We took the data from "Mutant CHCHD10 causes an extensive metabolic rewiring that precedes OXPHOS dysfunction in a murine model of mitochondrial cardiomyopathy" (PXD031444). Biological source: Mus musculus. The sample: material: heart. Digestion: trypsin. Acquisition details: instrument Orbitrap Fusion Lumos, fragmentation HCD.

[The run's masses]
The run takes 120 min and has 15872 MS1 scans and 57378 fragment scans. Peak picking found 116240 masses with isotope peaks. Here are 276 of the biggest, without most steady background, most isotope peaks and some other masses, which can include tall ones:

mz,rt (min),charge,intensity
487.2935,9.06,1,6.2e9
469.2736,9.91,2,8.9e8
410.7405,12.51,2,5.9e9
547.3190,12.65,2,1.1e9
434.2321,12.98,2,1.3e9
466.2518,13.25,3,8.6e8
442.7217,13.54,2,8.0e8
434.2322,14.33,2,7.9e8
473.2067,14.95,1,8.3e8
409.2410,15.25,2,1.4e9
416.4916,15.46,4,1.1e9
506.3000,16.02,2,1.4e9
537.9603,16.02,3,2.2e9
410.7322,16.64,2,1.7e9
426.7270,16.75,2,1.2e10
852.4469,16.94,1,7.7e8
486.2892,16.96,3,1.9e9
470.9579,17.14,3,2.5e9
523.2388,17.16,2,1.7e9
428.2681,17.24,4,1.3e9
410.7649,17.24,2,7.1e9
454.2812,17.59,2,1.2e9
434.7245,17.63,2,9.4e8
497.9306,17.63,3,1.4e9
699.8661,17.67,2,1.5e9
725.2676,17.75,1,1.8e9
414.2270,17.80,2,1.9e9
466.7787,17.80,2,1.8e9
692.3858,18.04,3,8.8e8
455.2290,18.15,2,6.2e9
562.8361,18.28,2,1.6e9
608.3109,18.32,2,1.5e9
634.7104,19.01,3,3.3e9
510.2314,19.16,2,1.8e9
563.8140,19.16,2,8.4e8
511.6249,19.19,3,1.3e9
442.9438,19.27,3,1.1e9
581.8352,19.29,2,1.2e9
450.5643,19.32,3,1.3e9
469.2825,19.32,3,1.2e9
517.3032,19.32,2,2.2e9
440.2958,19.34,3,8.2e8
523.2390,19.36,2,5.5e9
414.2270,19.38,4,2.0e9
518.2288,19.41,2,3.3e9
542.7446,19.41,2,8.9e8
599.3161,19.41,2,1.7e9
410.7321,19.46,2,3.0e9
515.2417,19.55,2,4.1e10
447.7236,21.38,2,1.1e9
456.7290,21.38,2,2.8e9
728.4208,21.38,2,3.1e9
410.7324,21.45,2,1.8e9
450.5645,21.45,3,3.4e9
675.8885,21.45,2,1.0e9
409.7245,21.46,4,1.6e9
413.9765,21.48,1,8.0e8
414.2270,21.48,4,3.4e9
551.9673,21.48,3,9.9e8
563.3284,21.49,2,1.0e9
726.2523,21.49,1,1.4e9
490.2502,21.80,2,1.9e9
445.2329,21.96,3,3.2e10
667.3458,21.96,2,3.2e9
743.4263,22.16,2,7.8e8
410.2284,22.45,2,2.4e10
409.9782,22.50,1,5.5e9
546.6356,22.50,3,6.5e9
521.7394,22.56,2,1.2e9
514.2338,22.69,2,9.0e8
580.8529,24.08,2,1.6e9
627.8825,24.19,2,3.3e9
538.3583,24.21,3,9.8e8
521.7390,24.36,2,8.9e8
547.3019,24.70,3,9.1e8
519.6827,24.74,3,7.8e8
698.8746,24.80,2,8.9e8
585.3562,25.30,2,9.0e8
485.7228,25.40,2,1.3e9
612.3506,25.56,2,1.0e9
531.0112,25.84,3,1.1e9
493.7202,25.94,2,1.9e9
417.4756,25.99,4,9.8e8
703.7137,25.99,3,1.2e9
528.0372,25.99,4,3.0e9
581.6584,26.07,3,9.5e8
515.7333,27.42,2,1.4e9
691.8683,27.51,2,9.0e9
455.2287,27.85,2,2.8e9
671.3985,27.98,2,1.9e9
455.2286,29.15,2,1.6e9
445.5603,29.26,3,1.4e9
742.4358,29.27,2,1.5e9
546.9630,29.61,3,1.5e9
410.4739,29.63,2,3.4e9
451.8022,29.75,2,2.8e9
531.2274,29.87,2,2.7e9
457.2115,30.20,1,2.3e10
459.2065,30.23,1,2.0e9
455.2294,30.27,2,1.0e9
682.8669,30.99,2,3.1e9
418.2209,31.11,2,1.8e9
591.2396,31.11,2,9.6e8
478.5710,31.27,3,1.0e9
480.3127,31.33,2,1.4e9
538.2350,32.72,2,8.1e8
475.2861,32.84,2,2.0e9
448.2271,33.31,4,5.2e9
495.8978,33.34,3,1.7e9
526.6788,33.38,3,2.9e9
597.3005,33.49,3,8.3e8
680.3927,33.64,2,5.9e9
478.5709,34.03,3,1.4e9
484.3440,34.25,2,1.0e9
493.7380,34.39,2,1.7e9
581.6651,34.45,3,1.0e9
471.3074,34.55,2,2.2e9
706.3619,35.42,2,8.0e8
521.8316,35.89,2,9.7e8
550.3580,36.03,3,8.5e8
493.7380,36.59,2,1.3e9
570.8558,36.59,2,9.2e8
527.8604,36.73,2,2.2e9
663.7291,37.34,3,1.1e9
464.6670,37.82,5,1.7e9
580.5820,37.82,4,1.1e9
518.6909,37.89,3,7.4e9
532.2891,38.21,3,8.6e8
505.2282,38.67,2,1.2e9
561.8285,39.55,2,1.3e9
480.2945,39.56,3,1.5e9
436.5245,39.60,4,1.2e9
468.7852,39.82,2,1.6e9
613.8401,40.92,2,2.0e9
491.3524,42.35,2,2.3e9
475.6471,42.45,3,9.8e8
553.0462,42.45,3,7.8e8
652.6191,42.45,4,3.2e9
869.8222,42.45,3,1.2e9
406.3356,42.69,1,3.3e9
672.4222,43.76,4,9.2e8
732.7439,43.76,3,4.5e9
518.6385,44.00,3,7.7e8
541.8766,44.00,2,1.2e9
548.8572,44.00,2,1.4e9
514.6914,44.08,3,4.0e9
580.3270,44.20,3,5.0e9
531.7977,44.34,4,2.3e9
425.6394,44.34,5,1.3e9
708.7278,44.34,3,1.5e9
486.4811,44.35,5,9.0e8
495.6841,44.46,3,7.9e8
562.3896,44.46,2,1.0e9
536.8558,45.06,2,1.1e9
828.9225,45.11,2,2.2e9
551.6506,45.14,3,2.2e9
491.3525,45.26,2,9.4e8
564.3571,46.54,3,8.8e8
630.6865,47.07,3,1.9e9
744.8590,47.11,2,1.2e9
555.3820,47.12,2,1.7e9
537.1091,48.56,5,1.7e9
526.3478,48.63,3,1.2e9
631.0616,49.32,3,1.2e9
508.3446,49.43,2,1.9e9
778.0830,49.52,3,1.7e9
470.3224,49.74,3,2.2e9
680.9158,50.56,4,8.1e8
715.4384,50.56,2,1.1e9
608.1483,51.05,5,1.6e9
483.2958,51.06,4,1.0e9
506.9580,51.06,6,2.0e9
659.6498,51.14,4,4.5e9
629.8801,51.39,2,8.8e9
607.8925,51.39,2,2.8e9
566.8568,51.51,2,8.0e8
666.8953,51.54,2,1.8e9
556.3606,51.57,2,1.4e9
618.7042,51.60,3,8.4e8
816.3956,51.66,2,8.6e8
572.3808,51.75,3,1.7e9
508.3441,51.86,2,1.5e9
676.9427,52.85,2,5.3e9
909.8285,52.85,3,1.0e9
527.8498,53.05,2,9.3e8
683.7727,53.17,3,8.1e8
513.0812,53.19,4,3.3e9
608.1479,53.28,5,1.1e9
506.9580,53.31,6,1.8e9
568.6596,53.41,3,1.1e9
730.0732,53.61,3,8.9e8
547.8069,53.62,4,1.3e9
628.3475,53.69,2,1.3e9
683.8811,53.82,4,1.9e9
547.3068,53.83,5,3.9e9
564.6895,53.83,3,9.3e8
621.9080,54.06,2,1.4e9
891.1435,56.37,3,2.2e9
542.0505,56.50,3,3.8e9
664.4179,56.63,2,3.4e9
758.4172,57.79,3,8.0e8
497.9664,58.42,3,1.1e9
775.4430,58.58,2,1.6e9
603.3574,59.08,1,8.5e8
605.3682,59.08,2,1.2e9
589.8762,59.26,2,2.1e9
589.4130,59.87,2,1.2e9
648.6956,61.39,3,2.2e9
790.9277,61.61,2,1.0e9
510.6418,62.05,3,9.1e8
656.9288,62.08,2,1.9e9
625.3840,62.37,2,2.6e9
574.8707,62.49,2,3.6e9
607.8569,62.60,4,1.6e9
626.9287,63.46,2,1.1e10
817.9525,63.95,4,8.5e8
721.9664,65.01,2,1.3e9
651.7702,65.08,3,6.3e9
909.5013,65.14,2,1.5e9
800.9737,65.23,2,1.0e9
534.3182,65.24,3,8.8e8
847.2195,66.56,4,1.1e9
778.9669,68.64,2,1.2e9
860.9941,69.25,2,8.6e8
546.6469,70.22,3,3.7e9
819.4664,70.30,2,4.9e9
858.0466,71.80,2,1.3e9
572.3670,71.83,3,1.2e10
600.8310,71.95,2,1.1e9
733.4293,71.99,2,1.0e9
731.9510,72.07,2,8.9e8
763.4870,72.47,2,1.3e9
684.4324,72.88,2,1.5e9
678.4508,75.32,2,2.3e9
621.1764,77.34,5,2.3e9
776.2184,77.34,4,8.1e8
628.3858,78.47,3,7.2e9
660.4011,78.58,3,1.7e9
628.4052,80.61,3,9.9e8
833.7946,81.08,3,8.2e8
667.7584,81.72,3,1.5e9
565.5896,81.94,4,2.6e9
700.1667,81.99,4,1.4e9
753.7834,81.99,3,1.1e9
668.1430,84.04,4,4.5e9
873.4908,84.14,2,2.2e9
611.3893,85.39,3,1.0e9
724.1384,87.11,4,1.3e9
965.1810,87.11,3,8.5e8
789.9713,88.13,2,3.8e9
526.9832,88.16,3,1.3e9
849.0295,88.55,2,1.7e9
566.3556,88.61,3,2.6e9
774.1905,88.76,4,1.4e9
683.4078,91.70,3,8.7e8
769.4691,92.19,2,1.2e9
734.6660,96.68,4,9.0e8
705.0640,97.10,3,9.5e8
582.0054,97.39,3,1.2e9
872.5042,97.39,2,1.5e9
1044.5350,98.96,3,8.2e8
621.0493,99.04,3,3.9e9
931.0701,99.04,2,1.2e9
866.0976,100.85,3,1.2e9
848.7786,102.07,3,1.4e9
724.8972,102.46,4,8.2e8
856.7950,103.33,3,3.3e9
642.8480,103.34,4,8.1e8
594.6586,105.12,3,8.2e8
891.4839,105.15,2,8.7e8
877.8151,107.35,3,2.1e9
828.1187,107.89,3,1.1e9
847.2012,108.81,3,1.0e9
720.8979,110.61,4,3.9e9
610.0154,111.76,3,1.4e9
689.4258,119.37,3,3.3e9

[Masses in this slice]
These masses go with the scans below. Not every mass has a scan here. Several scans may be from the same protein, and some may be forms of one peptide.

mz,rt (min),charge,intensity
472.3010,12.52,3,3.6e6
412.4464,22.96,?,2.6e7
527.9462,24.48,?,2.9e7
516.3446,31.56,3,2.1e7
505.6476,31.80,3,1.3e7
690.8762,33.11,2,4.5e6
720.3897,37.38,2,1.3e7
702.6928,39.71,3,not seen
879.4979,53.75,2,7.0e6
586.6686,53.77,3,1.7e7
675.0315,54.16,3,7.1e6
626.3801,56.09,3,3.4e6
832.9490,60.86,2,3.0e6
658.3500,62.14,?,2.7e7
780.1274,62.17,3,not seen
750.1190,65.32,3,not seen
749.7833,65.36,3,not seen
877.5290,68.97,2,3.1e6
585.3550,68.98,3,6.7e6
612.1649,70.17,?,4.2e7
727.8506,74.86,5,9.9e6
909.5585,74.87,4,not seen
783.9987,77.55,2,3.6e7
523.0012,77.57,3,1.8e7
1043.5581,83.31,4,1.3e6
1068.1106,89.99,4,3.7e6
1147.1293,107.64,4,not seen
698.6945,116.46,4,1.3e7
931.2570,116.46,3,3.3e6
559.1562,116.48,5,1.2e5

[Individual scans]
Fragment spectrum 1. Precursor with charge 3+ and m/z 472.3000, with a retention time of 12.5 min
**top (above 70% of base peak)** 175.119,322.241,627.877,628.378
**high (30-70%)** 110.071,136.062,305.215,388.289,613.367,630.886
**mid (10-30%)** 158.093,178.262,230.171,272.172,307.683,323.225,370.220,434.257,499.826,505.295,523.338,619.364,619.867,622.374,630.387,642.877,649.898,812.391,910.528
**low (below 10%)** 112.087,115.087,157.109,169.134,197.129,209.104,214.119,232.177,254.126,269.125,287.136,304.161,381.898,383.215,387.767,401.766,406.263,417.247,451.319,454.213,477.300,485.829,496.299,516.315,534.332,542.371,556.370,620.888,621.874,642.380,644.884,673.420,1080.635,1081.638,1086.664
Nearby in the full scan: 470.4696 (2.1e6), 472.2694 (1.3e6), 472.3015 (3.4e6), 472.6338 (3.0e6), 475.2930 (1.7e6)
Peak assignments:
175.12 y1 +R
304.16 y2 +E
417.25 y3 +I
516.32 y4 +V
613.37 y5 +P
523.34 y6(2+) +K(tmtpro)
214.12 b2 +VN
370.22 b3 +R
401.77 b4(2+) +K(tmtpro)
499.83 b6(2+) +PV
556.37 b7(2+) +I
620.89 b8(2+) +E
157.11 y1-18
158.09 y1-17
287.14 y2-17
649.90 y8-17(2+)
112.09 imm. R-17
305.22 cleaved tag
Best candidate: VNRK(tmtpro)PVIER
Reliability: secure, 99%

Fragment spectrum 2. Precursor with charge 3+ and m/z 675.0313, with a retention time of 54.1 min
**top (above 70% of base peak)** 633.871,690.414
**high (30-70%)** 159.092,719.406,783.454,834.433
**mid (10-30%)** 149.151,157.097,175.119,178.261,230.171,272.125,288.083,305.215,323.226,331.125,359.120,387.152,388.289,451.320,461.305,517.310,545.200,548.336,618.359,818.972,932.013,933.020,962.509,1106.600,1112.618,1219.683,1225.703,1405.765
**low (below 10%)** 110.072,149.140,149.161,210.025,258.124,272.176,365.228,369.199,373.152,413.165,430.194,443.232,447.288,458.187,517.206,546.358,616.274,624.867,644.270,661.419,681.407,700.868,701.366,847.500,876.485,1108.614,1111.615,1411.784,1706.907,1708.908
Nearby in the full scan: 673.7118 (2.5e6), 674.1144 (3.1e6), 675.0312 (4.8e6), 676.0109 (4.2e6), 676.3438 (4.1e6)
Peak assignments:
175.12 y1 +R
517.31 y5
618.36 y6 +T
719.41 y7 +T
834.43 y8 +D
633.87 y9(2+) +K(tmtpro)
690.41 y10(2+) +I
783.45 y11(2+) +W
818.97 y12(2+) +A
876.49 y13(2+) +D
962.51 y15(2+) +GD
157.10 b2 +VG
272.13 b3 +D
387.15 b4 +D
458.19 b5 +A
644.27 b6 +W
624.87 y9-18(2+)
681.41 y10-18(2+)
430.19 a5
616.27 a6
258.12 internal AW
288.08 internal GDD
359.12 internal GDDA
373.15 internal DAW
548.34 internal K(tmtpro)D
661.42 internal IK(tmtpro)D
847.50 internal WIK(tmtpro)D
159.09 imm. W
305.22 cleaved tag
Best candidate: VGDDAWIK(tmtpro)DTTGTALR
Reliability: secure, 99%

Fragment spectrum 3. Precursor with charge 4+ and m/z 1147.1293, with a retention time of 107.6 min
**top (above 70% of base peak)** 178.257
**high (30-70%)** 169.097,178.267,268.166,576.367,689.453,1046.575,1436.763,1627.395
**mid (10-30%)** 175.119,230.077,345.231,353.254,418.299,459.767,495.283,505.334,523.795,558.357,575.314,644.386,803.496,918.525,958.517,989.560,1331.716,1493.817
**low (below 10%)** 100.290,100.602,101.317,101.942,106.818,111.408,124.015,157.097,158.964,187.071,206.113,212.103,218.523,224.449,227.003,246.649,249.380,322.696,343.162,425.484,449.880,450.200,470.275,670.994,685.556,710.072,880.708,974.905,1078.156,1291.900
Peak assignments:
175.12 y1 +R
644.39 y5
322.70 y5(2+)
1436.76 y22(2+)
418.30 b1 +(tmtpro)-I
505.33 b2 +S
576.37 b3 +A
689.45 b4 +I
803.50 b5 +N
918.53 b6 +D
989.56 b7 +A
1046.58 b8 +G
1331.72 b11 +VGE
558.36 b3-18
268.17 internal PAV
343.16 internal IND
470.28 internal AELR
Best candidate: (tmtpro)-ISAINDAGVGEPAVIPNVEIVEK(tmtpro)EVAPDFELDAELRR picked at isotope +2
Reliability: uncertain, 55%
Other candidates: (tmtpro)-ISAINDAGVGEPAVIPN(deam)VEIVEK(tmtpro)EVAPDFELDAELRR picked at isotope +1 [outside chance, 35%]

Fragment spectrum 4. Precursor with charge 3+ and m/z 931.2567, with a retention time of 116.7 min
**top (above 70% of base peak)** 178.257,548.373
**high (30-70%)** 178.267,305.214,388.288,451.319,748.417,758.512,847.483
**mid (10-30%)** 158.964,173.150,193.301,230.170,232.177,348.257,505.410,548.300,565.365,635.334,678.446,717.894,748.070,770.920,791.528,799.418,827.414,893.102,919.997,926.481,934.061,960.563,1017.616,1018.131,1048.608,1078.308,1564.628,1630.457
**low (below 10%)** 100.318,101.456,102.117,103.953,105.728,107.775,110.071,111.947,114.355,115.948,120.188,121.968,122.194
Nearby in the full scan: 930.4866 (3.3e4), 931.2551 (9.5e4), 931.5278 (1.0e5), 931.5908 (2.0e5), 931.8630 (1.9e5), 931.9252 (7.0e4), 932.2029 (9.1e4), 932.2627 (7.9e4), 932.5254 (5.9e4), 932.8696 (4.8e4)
Peak assignments:
451.32 y1 +K(tmtpro)
548.37 y2 +P
758.51 y4 +PL
548.30 b3 +(tmtpro)-AGD
635.33 b4 +S
748.42 b5 +I
847.48 b6 +V
960.56 b7 +L
1017.62 b15(2+)
348.26 a1
305.21 cleaved tag
Best candidate: (tmtpro)-AGDSIVLSAISILGK(tmtpro)PLPK(tmtpro)
Reliability: probable, 90%

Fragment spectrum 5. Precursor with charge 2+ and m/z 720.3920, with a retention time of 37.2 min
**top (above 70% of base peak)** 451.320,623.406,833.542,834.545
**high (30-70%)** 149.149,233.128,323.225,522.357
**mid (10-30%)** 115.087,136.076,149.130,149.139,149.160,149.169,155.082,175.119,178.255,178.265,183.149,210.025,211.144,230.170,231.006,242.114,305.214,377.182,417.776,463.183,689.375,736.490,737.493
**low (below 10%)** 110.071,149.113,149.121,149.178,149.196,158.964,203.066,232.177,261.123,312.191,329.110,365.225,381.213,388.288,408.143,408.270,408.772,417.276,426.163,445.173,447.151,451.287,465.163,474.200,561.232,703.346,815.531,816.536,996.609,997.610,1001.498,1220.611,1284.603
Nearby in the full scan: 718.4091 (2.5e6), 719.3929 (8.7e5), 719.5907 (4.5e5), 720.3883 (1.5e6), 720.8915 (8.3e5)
Peak assignments:
451.32 y1 +K(tmtpro)
522.36 y2 +A
623.41 y3 +T
736.49 y4 +L
833.54 y5 +P
417.28 y5(2+)
996.61 y6 +Y
203.07 b2 +SD
815.53 y5-18
408.27 y5-18(2+)
329.11 b4-18
426.16 b5-18
242.11 internal SGP
312.19 internal PLT
136.08 imm. Y
305.21 cleaved tag
997.61 y6 13C
Best candidate: SDSGPYPLTAK(tmtpro)
Reliability: secure, 99%

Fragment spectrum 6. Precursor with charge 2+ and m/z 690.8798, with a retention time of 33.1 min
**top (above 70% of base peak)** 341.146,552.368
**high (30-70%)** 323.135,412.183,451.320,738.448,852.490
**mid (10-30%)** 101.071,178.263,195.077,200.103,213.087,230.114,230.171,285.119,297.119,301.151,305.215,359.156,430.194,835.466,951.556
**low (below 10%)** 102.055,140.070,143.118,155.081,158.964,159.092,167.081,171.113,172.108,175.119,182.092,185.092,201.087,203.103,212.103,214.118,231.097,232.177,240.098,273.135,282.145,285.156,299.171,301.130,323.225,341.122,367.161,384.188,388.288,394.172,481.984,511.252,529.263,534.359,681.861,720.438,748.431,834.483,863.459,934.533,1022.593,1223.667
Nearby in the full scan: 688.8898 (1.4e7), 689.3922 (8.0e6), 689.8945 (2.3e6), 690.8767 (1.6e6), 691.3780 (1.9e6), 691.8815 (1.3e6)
Peak assignments:
451.32 y1 +K(tmtpro)
552.37 y2 +T
738.45 y3 +W
852.49 y4 +N
951.56 y5 +V
1022.59 y6 +A
231.10 b2 +ET
359.16 b3 +Q
430.19 b4 +A
529.26 b5 +V
534.36 y2-18
720.44 y3-18
834.48 y4-18
835.47 y4-17
934.53 y5-17
213.09 b2-18
341.15 b3-18
412.18 b4-18
511.25 b5-18
102.06 a1
203.10 a2
143.12 internal AV-28
171.11 internal AV
172.11 internal QA-28
200.10 internal QA
212.10 internal TQ-18
214.12 internal VN
230.11 internal TQ
273.14 internal NW-28
285.16 internal AVN
299.17 internal QAV
301.13 internal NW
301.15 internal TQA
101.07 imm. Q
159.09 imm. W
305.22 cleaved tag
Best candidate: ETQAVNWTK(tmtpro)
Reliability: secure, 99%

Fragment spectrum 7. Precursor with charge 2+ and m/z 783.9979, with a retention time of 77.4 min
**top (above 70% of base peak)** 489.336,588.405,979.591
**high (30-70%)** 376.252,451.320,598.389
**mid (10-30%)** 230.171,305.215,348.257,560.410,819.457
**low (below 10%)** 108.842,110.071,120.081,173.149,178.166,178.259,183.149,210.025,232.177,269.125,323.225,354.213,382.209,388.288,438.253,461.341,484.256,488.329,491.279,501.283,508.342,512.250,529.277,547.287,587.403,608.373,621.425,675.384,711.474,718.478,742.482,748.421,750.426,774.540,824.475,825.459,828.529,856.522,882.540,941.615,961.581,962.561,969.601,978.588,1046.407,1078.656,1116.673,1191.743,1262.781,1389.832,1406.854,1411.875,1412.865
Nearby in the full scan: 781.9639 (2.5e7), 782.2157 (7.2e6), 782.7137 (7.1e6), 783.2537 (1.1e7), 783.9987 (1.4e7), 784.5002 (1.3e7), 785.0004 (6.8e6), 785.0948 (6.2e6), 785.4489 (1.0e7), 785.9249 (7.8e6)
Peak assignments:
451.32 y1 +K(tmtpro)
598.39 y2 +F
711.47 y3 +I
882.54 y5 +GN
979.59 y6 +P
1078.66 y7 +V
1191.74 y8 +L
376.25 b1 +(tmtpro)-A
489.34 b2 +L
588.41 b3 +V
742.48 b5 +PG
856.52 b6 +N
969.60 b7 +I
1116.67 b8 +F
962.56 y6-17
348.26 a1
461.34 a2
560.41 a3
828.53 a6
941.62 a7
269.13 internal PGN
382.21 internal PGNI
529.28 internal PGNIF
120.08 imm. F
305.22 cleaved tag
Best candidate: (tmtpro)-ALVPGNIFK(tmtpro)
Reliability: secure, 99%

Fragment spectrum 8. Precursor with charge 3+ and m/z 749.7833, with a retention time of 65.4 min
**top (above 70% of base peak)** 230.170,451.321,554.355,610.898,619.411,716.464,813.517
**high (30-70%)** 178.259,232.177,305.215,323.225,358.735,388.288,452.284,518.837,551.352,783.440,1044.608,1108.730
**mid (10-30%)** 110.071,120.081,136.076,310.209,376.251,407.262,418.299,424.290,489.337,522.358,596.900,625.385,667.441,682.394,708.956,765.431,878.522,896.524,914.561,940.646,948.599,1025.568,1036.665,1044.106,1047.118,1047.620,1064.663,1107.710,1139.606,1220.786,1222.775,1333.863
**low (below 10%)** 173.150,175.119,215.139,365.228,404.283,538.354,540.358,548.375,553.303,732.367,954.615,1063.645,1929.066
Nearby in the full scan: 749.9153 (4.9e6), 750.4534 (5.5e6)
Peak assignments:
451.32 y1 +K(tmtpro)
940.65 y3 +GK(tmtpro)
1108.73 y5 +PA
1222.78 y6 +N
452.28 b1 +(tmtpro)-F
551.35 b2 +V
682.39 b3 +M
783.44 b4 +T
896.52 b5 +I
1025.57 b6 +E
1139.61 b7 +N
765.43 b4-18
878.52 b5-18
424.29 a1
120.08 imm. F
305.22 cleaved tag
Best candidate: (tmtpro)-FVMTIENPAGK(tmtpro)K(tmtpro)
Reliability: secure, 99%

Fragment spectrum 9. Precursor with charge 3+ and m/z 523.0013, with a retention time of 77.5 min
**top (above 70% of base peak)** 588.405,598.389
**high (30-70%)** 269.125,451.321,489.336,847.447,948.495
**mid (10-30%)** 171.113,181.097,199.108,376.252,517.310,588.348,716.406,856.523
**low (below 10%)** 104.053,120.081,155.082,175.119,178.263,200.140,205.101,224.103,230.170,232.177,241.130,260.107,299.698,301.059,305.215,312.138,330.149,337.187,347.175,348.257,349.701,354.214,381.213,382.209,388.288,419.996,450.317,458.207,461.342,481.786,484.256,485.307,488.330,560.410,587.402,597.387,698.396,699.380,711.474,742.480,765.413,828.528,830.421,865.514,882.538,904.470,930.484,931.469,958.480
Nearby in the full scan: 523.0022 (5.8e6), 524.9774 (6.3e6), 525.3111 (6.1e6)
Same neutral mass as scan 7, at another charge and at about the same time. Shared peaks include scan 7's b2, b3, b5, b6, y1, y2, y3 and y5.
Peak assignments:
451.32 y1 +K(tmtpro)
598.39 y2 +F
299.70 y2(2+)
711.47 y3 +I
882.54 y5 +GN
376.25 b1 +(tmtpro)-A
489.34 b2 +L
588.41 b3 +V
742.48 b5 +PG
856.52 b6 +N
865.51 y5-17
481.79 y6-17(2+)
348.26 a1
461.34 a2
560.41 a3
828.53 a6
155.08 internal PG
269.13 internal PGN
382.21 internal PGNI
120.08 imm. F
305.22 cleaved tag
Best candidate: (tmtpro)-ALVPGNIFK(tmtpro)
Reliability: secure, 99%

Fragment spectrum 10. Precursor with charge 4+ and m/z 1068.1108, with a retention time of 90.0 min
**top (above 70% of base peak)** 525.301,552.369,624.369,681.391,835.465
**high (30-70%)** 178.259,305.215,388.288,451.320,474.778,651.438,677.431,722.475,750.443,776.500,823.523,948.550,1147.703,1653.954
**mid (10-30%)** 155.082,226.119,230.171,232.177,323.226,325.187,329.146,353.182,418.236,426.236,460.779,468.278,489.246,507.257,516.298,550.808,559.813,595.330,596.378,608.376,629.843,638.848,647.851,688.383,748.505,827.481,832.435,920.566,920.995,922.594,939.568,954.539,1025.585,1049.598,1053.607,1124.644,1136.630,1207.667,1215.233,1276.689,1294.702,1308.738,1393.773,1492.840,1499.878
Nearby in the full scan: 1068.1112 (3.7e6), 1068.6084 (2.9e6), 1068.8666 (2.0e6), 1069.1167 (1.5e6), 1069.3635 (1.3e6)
Peak assignments:
451.32 y1 +K(tmtpro)
552.37 y2 +T
651.44 y3 +V
722.48 y4 +A
823.52 y5 +T
922.59 y6 +V
1147.70 y8 +PQ
1499.88 y12
750.44 y12(2+)
1653.95 y14 +PG
827.48 y14(2+)
1215.23 y18(2+)
468.28 b1 +(tmtpro)-Y
525.30 b2 +G
624.37 b3 +V
681.39 b4 +G
835.47 b6 +PG
948.55 b7 +I
1049.60 b8 +T
1136.63 b9 +S
1207.67 b10 +A
1294.70 b11 +S
1393.77 b12 +V
1492.84 b13 +V
1308.74 b20(2+)
1276.69 b11-18
596.38 a3
155.08 internal GP
226.12 internal PQ
325.19 internal PQV
353.18 internal PPGT
426.24 internal TPQV
507.26 internal PGPPGT
677.43 internal PFK(tmtpro)
776.50 internal PFK(tmtpro)V
305.22 cleaved tag
Best candidate: (tmtpro)-YGVGPGITSASVVANYPFK(tmtpro)VPGPPGTPQVTAVTK(tmtpro)
Reliability: secure, 99%

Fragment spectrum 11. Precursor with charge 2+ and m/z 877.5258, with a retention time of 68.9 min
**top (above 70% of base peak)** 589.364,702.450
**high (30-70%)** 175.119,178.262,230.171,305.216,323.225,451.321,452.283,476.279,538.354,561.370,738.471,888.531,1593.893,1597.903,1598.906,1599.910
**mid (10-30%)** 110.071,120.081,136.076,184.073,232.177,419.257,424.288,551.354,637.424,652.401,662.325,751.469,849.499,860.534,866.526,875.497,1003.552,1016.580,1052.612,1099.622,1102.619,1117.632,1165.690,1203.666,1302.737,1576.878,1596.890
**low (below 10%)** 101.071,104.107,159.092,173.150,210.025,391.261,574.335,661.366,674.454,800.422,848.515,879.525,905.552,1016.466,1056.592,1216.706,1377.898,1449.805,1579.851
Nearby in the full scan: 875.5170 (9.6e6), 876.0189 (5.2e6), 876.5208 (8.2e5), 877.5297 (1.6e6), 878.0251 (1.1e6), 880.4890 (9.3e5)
Peak assignments:
451.32 y1 +K(tmtpro)
538.35 y2 +S
637.42 y3 +V
738.47 y4 +T
866.53 y5 +Q
1052.61 y6 +W
1165.69 y7 +L
419.26 b1 +(tmtpro)-N
476.28 b2 +G
589.36 b3 +I
702.45 b4 +L
888.53 b5 +W
1016.58 b6 +Q
1117.63 b7 +T
1216.71 b8 +V
848.52 y5-18
849.50 y5-17
1099.62 b7-18
391.26 a1
561.37 a3
674.45 a4
860.53 a5
101.07 imm. Q
159.09 imm. W
305.22 cleaved tag
Best candidate: (tmtpro)-NGILWQTVSK(tmtpro)
Reliability: secure, 99%
Probable second peptide in the scan: (tmtpro)-FVTVQTISGTGALR (2+, m/z 877.51): y1 175.12, b2 551.35, y6 574.34, b3 652.40, y7 661.37, b4 751.47, y9 875.50, b5 879.53, y10 1003.55, y11 1102.62, y12 1203.67, y13 1302.74

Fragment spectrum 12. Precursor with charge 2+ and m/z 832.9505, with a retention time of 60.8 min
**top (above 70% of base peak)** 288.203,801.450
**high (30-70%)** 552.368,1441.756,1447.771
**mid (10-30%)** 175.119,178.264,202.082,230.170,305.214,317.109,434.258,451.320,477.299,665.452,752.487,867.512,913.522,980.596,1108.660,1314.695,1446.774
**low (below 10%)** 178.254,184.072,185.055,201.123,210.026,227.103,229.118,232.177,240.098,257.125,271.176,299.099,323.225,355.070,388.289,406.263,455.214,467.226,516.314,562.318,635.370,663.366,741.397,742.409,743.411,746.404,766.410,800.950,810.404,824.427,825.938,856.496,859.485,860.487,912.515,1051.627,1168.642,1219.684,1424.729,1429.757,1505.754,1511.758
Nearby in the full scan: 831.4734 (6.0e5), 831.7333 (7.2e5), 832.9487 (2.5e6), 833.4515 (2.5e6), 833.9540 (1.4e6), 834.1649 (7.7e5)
Peak assignments:
175.12 y1 +R
288.20 y2 +L
516.31 y4 +LD
742.41 y6 +PE
434.26 b1 +(tmtpro)-E
562.32 b2 +Q
663.37 b3 +T
810.40 b4 +M(ox)
271.18 y2-17
746.40 b4-64
859.49 b5-64
406.26 a1
635.37 a3
800.95 precursor-64(2+)
824.43 precursor-17(2+)
455.21 internal PELD
305.21 cleaved tag
860.49 b5-64 13C
Best candidate: (tmtpro)-EQTM(ox)LPELDLR
Reliability: secure, 99%

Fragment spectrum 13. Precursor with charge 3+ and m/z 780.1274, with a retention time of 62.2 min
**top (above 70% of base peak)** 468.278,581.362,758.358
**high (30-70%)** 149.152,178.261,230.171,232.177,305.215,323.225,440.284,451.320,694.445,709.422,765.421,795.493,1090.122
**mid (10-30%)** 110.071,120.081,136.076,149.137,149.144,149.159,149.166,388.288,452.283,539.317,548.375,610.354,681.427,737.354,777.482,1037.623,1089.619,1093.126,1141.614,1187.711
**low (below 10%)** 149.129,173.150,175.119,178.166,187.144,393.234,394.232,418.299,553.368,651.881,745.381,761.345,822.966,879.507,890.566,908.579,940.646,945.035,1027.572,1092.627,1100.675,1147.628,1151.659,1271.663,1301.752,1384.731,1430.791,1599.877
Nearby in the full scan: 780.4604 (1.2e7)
Peak assignments:
451.32 y1 +K(tmtpro)
940.65 y3 +GK(tmtpro)
1100.68 y4 +C(cam)
1187.71 y5 +S
1301.75 y6 +N
1430.79 y7 +E
822.97 y9(2+) +TL
879.51 y10(2+) +L
468.28 b1 +(tmtpro)-Y
581.36 b2 +I
694.45 b3 +L
795.49 b4 +T
908.58 b5 +L
1037.62 b6 +E
1151.66 b7 +N
777.48 b4-18
890.57 b5-18
440.28 a1
553.37 a2
136.08 imm. Y
305.22 cleaved tag
Best candidate: (tmtpro)-YILTLENSC(cam)GK(tmtpro)K(tmtpro)
Reliability: secure, 99%

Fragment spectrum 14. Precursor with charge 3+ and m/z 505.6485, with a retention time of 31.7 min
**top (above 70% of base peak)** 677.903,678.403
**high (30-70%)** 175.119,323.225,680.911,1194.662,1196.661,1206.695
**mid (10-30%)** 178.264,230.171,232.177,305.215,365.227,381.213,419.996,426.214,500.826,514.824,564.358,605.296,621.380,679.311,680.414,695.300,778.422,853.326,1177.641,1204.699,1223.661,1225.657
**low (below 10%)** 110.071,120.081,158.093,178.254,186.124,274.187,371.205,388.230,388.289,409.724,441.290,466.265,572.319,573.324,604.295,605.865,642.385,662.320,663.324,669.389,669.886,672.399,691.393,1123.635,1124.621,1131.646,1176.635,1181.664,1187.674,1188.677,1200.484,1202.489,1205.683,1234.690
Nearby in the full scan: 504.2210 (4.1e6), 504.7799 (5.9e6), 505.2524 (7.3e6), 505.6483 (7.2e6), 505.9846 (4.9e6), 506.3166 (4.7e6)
Peak assignments:
175.12 y1 +R
274.19 y2 +V
388.23 y3 +N
691.39 y6 +GFV
778.42 y7 +S
441.29 b3(2+) +(tmtpro)-K(tmtpro)SG
514.82 b4(2+) +F
564.36 b5(2+) +V
621.38 b6(2+) +N
158.09 y1-17
371.21 y3-17
120.08 imm. F
305.22 cleaved tag
Best candidate: (tmtpro)-K(tmtpro)SGFVNVR
Reliability: probable, 90%

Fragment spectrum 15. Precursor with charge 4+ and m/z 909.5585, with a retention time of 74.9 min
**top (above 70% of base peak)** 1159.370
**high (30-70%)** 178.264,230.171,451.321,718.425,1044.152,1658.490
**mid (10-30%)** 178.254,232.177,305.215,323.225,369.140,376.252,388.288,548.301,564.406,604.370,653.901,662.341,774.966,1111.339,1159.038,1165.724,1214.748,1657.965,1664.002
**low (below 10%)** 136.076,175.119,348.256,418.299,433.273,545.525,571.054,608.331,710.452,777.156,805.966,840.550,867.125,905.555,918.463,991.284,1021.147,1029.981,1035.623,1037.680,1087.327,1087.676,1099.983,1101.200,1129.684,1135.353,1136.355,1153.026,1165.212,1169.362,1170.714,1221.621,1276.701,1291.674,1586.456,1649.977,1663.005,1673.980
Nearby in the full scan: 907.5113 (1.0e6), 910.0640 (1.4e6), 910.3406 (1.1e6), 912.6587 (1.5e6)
Peak assignments:
451.32 y1 +K(tmtpro)
1035.62 y6
1044.15 y13(2+)
1165.21 y15(2+) +EI
777.16 y15(3+)
1214.75 y16(2+) +V
1029.98 y19(3+) +NIK(tmtpro)
1087.33 y21(3+) +GD
376.25 b1 +(tmtpro)-A
433.27 b2 +G
548.30 b3 +D
662.34 b4 +N
604.37 b6(2+) +IK(tmtpro)
653.90 b7(2+) +V
718.43 b8(2+) +E
774.97 b9(2+) +I
348.26 a1
305.22 cleaved tag
Best candidate: (tmtpro)-AGDNIK(tmtpro)VEIPVLGRPK(tmtpro)PTVTWK(tmtpro)
Reliability: probable, 90%

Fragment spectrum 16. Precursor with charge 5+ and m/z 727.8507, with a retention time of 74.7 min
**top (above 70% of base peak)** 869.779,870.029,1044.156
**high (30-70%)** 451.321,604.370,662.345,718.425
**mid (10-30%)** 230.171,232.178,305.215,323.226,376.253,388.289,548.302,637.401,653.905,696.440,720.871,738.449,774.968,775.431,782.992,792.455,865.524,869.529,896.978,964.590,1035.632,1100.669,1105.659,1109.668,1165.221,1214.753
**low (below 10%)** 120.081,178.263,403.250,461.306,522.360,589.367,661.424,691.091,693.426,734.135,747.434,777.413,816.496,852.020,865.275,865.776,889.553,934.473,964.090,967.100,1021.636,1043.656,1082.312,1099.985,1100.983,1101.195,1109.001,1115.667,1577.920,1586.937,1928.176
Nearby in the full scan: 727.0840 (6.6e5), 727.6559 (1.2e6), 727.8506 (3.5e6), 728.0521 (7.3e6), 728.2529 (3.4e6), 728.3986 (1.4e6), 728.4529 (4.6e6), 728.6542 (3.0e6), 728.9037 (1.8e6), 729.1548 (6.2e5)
The same neutral mass as scan 15, at another charge and at about the same time. Recurring here: that scan's b6(2+), b7(2+), b8(2+), b9(2+), y1, y13(2+), y15(2+) and y16(2+).
Peak assignments:
451.32 y1 +K(tmtpro)
637.40 y2 +W
738.45 y3 +T
782.99 y8(2+)
889.55 y10(2+) +GR
1044.16 y13(2+) +PVL
696.44 y13(3+)
734.14 y14(3+) +I
1165.22 y15(2+) +E
1214.75 y16(2+) +V
376.25 b1 +(tmtpro)-A
548.30 b3 +GD
662.35 b4 +N
775.43 b5 +I
604.37 b6(2+) +K(tmtpro)
653.91 b7(2+) +V
718.43 b8(2+) +E
774.97 b9(2+) +I
691.09 b14(3+)
747.43 a5
661.42 internal K(tmtpro)VE
305.22 cleaved tag
Best candidate: (tmtpro)-AGDNIK(tmtpro)VEIPVLGRPK(tmtpro)PTVTWK(tmtpro)
Reliability: secure, 99%

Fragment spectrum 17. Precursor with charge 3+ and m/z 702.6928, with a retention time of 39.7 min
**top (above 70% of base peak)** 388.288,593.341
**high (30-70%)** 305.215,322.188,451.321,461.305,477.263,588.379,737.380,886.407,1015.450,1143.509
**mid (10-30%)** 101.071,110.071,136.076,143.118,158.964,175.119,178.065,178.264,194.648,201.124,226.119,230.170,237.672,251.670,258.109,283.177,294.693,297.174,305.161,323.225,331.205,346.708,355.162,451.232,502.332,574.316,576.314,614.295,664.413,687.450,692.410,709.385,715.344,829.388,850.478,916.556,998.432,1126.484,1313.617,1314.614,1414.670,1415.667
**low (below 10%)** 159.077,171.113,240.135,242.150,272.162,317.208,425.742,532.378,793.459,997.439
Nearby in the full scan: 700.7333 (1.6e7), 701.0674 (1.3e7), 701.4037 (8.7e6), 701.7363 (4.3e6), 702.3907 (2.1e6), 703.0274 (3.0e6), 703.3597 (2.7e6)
Peak assignments:
175.12 y1 +R
322.19 y2 +F
451.23 y3 +E
226.12 y3(2+)
614.30 y4 +Y
715.34 y5 +T
829.39 y6 +N
886.41 y7 +G
1015.45 y8 +E
1143.51 y9 +Q
1313.62 y11 +GL
1414.67 y12 +T
593.34 b2 +C(cam)K(tmtpro)
297.17 b2(2+)
692.41 b3 +V
346.71 b3(2+)
793.46 b4 +T
850.48 b5 +G
425.74 b5(2+)
305.16 y2-17
997.44 y8-18
998.43 y8-17
1126.48 y9-17
576.31 b2-17
664.41 a3
143.12 internal GL-28
159.08 internal TG
171.11 internal GL
201.12 internal VT
242.15 internal LQ
258.11 internal QE
272.16 internal TGL
532.38 internal K(tmtpro)V
101.07 imm. Q
136.08 imm. Y
305.22 cleaved tag
1314.61 y11 13C
1415.67 y12 13C
Best candidate: C(cam)K(tmtpro)VTGLQEGNTYEFR
Reliability: secure, 99%

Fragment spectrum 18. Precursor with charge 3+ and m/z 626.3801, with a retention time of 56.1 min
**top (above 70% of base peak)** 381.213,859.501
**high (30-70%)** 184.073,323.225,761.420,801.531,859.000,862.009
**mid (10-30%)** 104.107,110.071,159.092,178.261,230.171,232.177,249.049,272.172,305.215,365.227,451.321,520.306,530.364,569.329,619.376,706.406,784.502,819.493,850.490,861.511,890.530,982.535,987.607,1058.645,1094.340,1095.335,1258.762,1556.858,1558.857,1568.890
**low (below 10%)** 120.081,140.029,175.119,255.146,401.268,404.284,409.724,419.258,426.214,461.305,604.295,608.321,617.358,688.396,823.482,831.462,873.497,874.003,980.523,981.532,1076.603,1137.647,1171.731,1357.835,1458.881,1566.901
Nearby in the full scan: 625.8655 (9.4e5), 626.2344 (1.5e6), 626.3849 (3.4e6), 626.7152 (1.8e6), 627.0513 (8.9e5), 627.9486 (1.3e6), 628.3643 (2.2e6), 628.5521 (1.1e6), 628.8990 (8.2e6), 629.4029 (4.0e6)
Peak assignments:
175.12 y1 +R
272.17 y2 +P
801.53 y4 +PK(tmtpro)
401.27 y4(2+)
987.61 y5 +W
1058.65 y6 +A
1171.73 y7 +L
1258.76 y8 +S
1357.84 y9 +V
1458.88 y10 +T
419.26 b1 +(tmtpro)-N
520.31 b2 +T
619.38 b3 +V
706.41 b4 +S
819.49 b5 +L
890.53 b6 +A
1076.60 b7 +W
255.15 y2-17
784.50 y4-17
688.40 b4-18
873.50 b6-17
159.09 imm. W
305.22 cleaved tag
Best candidate: (tmtpro)-NTVSLAWPK(tmtpro)PR
Reliability: secure, 99%

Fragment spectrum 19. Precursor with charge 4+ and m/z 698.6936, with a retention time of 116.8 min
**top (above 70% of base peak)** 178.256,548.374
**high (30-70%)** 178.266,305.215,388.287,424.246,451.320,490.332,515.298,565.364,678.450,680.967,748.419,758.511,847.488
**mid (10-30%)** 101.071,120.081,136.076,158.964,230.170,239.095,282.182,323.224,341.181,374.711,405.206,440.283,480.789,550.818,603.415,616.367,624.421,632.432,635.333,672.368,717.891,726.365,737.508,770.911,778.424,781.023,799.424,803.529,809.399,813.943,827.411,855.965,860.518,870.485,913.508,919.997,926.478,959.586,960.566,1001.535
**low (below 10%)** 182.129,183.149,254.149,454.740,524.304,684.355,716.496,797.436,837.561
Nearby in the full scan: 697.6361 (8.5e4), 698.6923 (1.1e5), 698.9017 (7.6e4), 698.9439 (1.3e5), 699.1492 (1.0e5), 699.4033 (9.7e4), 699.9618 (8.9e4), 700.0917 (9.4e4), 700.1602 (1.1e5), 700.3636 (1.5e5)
The same neutral mass as scan 4, in a different charge state and at about the same time. Recurring here: scan 4's b4, b5, b6, b7, y1, y2 and y4.
Peak assignments:
451.32 y1 +K(tmtpro)
548.37 y2 +P
758.51 y4 +PL
624.42 y6(2+) +GK(tmtpro)
680.97 y7(2+) +L
737.51 y8(2+) +I
781.02 y9(2+) +S
837.56 y10(2+) +I
635.33 b4
748.42 b5 +I
847.49 b6 +V
960.57 b7 +L
603.42 internal LGK(tmtpro)
716.50 internal ILGK(tmtpro)
305.22 cleaved tag
Best candidate: (tmtpro)-AGDSIVLSAISILGK(tmtpro)PLPK(tmtpro)
Reliability: secure, 99%

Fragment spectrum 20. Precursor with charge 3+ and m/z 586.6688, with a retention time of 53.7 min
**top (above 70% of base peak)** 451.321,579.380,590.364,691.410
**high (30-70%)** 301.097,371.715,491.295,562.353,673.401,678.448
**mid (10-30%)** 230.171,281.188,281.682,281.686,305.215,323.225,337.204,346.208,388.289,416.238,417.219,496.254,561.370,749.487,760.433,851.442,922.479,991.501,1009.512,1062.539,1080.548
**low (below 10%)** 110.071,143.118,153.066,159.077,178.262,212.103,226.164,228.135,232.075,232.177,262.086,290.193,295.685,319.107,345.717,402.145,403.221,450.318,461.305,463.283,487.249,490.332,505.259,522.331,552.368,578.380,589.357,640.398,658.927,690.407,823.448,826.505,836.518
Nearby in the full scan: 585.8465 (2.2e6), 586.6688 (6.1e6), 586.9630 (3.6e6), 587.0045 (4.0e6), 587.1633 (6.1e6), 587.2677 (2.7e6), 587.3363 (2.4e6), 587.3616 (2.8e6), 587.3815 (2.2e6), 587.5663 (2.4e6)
Peak assignments:
451.32 y1 +K(tmtpro)
226.16 y1(2+)
579.38 y2 +Q
290.19 y2(2+)
678.45 y3 +V
749.49 y4 +A
836.52 y5 +S
491.30 b1 +(tmtpro)-W
590.36 b2 +V
691.41 b3 +T
851.44 b4 +C(cam)
922.48 b5 +A
1009.51 b6 +S
1080.55 b7 +A
561.37 y2-18
562.35 y2-17
281.68 y2-17(2+)
673.40 b3-18
991.50 b6-18
1062.54 b7-18
823.45 a4
159.08 internal AS
228.14 internal VQ
232.08 internal C(cam)A
262.09 internal TC(cam)
301.10 internal C(cam)AS-18
319.11 internal C(cam)AS
305.22 cleaved tag
Best candidate: (tmtpro)-WVTC(cam)ASAVQK(tmtpro)
Reliability: secure, 99%

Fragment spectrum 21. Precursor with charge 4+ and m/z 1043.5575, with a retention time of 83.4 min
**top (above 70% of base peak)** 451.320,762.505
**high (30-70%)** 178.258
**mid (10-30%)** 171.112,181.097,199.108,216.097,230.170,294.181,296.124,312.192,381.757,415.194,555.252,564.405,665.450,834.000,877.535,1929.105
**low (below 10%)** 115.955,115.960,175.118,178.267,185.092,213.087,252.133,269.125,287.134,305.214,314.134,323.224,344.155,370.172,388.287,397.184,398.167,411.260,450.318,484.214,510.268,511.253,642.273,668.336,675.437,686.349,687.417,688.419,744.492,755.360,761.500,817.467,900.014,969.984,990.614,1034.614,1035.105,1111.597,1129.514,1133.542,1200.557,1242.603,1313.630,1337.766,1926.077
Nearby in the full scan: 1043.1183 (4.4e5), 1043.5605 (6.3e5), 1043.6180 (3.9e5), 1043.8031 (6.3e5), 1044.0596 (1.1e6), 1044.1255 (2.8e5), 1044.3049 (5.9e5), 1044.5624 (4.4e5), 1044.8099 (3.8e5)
Peak assignments:
451.32 y1 +K(tmtpro)
564.41 y2 +I
665.45 y3 +T
762.51 y4 +P
381.76 y4(2+)
877.54 y5 +D
990.61 y6 +L
216.10 b2 +NT
287.13 b3 +A
344.16 b4 +G
415.19 b5 +A
686.35 b8 +ISA
744.49 y4-18
269.13 b3-18
397.18 b5-18
398.17 b5-17
510.27 b6-18
511.25 b6-17
668.34 b8-18
171.11 internal PT-28
181.10 internal PT-18
185.09 internal PS
199.11 internal PT
213.09 internal DP
294.18 internal PTI-18
296.12 internal PSE-18
312.19 internal PTI
314.13 internal PSE
411.26 internal PTIV
305.21 cleaved tag
Best candidate: NTAGAISAPSESTGTIIC(cam)K(tmtpro)DEYEAPTIVLDPTIK(tmtpro)
Reliability: probable, 90%

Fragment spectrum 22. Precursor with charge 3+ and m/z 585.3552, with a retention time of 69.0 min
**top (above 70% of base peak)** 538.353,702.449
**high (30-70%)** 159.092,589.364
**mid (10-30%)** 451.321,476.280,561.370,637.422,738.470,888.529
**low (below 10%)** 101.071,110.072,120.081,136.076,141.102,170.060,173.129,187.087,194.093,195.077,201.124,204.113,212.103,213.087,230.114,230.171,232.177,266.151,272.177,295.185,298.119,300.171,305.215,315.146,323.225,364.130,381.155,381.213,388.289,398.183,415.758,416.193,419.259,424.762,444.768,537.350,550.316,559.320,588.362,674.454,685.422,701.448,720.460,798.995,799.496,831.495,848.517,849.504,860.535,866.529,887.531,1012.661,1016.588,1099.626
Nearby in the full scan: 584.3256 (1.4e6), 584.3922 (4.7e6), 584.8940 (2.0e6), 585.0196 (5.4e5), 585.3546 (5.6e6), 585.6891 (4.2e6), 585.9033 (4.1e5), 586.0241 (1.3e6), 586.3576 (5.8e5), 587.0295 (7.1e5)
The same neutral mass as scan 11, at another charge and at about the same time. The peaks in common include scan 11's b4, b5, b6, y1, y2, y3, y4 and y5.
Peak assignments:
451.32 y1 +K(tmtpro)
538.35 y2 +S
637.42 y3 +V
738.47 y4 +T
866.53 y5 +Q
419.26 b1 +(tmtpro)-N
476.28 b2 +G
589.36 b3 +I
702.45 b4 +L
888.53 b5 +W
1016.59 b6 +Q
720.46 y4-18
848.52 y5-18
849.50 y5-17
424.76 y5-18(2+)
685.42 b4-17
1099.63 b7-18
561.37 a3
674.45 a4
860.54 a5
173.13 internal TV-28
201.12 internal TV
212.10 internal QT-18
230.11 internal QT
272.18 internal LW-28
300.17 internal LW
315.15 internal WQ
398.18 internal WQT-18
416.19 internal WQT
101.07 imm. Q
159.09 imm. W
305.22 cleaved tag
Best candidate: (tmtpro)-NGILWQTVSK(tmtpro)
Reliability: secure, 99%

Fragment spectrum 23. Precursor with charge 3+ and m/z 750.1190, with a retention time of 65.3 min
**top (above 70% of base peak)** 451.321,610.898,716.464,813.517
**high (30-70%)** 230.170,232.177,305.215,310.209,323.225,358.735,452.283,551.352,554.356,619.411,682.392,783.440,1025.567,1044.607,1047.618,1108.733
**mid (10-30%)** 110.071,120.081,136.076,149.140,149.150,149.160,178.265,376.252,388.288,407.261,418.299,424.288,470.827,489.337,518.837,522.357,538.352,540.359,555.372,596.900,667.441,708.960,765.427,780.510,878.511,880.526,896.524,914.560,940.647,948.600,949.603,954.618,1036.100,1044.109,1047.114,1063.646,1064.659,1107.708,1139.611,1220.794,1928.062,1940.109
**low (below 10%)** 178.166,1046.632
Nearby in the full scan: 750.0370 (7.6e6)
Peak assignments:
451.32 y1 +K(tmtpro)
940.65 y3 +GK(tmtpro)
470.83 y3(2+)
1108.73 y5 +PA
452.28 b1 +(tmtpro)-F
551.35 b2 +V
682.39 b3 +M
783.44 b4 +T
896.52 b5 +I
1025.57 b6 +E
1139.61 b7 +N
765.43 b4-18
878.51 b5-18
424.29 a1
120.08 imm. F
305.22 cleaved tag
Best candidate: (tmtpro)-FVMTIENPAGK(tmtpro)K(tmtpro) picked at isotope +1
Reliability: secure, 99%

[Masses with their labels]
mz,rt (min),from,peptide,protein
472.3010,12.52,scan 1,VNRK(tmtpro)PVIER,Ttn
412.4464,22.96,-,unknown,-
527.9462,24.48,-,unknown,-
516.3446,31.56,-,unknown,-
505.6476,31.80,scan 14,(tmtpro)-K(tmtpro)SGFVNVR,Ttn
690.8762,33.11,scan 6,ETQAVNWTK(tmtpro),Ttn
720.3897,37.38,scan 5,SDSGPYPLTAK(tmtpro),Ttn
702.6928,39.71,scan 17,C(cam)K(tmtpro)VTGLQEGNTYEFR,Ttn
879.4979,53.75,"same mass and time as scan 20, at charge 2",(tmtpro)-WVTC(cam)ASAVQK(tmtpro),Ttn
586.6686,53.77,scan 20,(tmtpro)-WVTC(cam)ASAVQK(tmtpro),Ttn
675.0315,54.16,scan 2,VGDDAWIK(tmtpro)DTTGTALR,Ttn
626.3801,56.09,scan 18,(tmtpro)-NTVSLAWPK(tmtpro)PR,Ttn
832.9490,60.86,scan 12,(tmtpro)-EQTM(ox)LPELDLR,Ttn
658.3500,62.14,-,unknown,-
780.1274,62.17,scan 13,(tmtpro)-YILTLENSC(cam)GK(tmtpro)K(tmtpro),Ttn
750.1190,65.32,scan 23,(tmtpro)-FVMTIENPAGK(tmtpro)K(tmtpro) picked at isotope +1,Ttn
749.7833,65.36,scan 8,(tmtpro)-FVMTIENPAGK(tmtpro)K(tmtpro),Ttn
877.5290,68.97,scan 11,(tmtpro)-NGILWQTVSK(tmtpro),Ttn
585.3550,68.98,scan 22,(tmtpro)-NGILWQTVSK(tmtpro),Ttn
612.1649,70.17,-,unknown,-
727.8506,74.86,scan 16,(tmtpro)-AGDNIK(tmtpro)VEIPVLGRPK(tmtpro)PTVTWK(tmtpro),Ttn
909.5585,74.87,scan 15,(tmtpro)-AGDNIK(tmtpro)VEIPVLGRPK(tmtpro)PTVTWK(tmtpro),Ttn
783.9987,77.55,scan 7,(tmtpro)-ALVPGNIFK(tmtpro),Ttn
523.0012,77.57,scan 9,(tmtpro)-ALVPGNIFK(tmtpro),Ttn
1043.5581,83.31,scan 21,NTAGAISAPSESTGTIIC(cam)K(tmtpro)DEYEAPTIVLDPTIK(tmtpro),Ttn
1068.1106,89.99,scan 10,(tmtpro)-YGVGPGITSASVVANYPFK(tmtpro)VPGPPGTPQVTAVTK(tmtpro),Ttn
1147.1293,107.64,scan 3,(tmtpro)-ISAINDAGVGEPAVIPNVEIVEK(tmtpro)EVAPDFELDAELRR picked at isotope +2 (uncertain),Ttn
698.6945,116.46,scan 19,(tmtpro)-AGDSIVLSAISILGK(tmtpro)PLPK(tmtpro),Ttn
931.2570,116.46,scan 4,(tmtpro)-AGDSIVLSAISILGK(tmtpro)PLPK(tmtpro),Ttn
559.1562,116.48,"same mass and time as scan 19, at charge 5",(tmtpro)-AGDSIVLSAISILGK(tmtpro)PLPK(tmtpro),Ttn

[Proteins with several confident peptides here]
- Scans 1, 2, 3, 4, 5, 6, 7, 8, 9, 10, 11, 12, 13, 14, 15, 16, 17, 18, 19, 20, 21, 22 and 23: 18 peptides of Titin (Ttn, A2ASS6). These scans cover residues 21317-21334, 21553-21564, 21912-21921, 22141-22174, 22181-22199, 22420-22434, 22503-22518, 22537-22573, 22634-22652, 22768-22778, 22847-22857, 22868-22889, 22920-22930, 23028-23061 and 23090-23108 of its 35213 residues.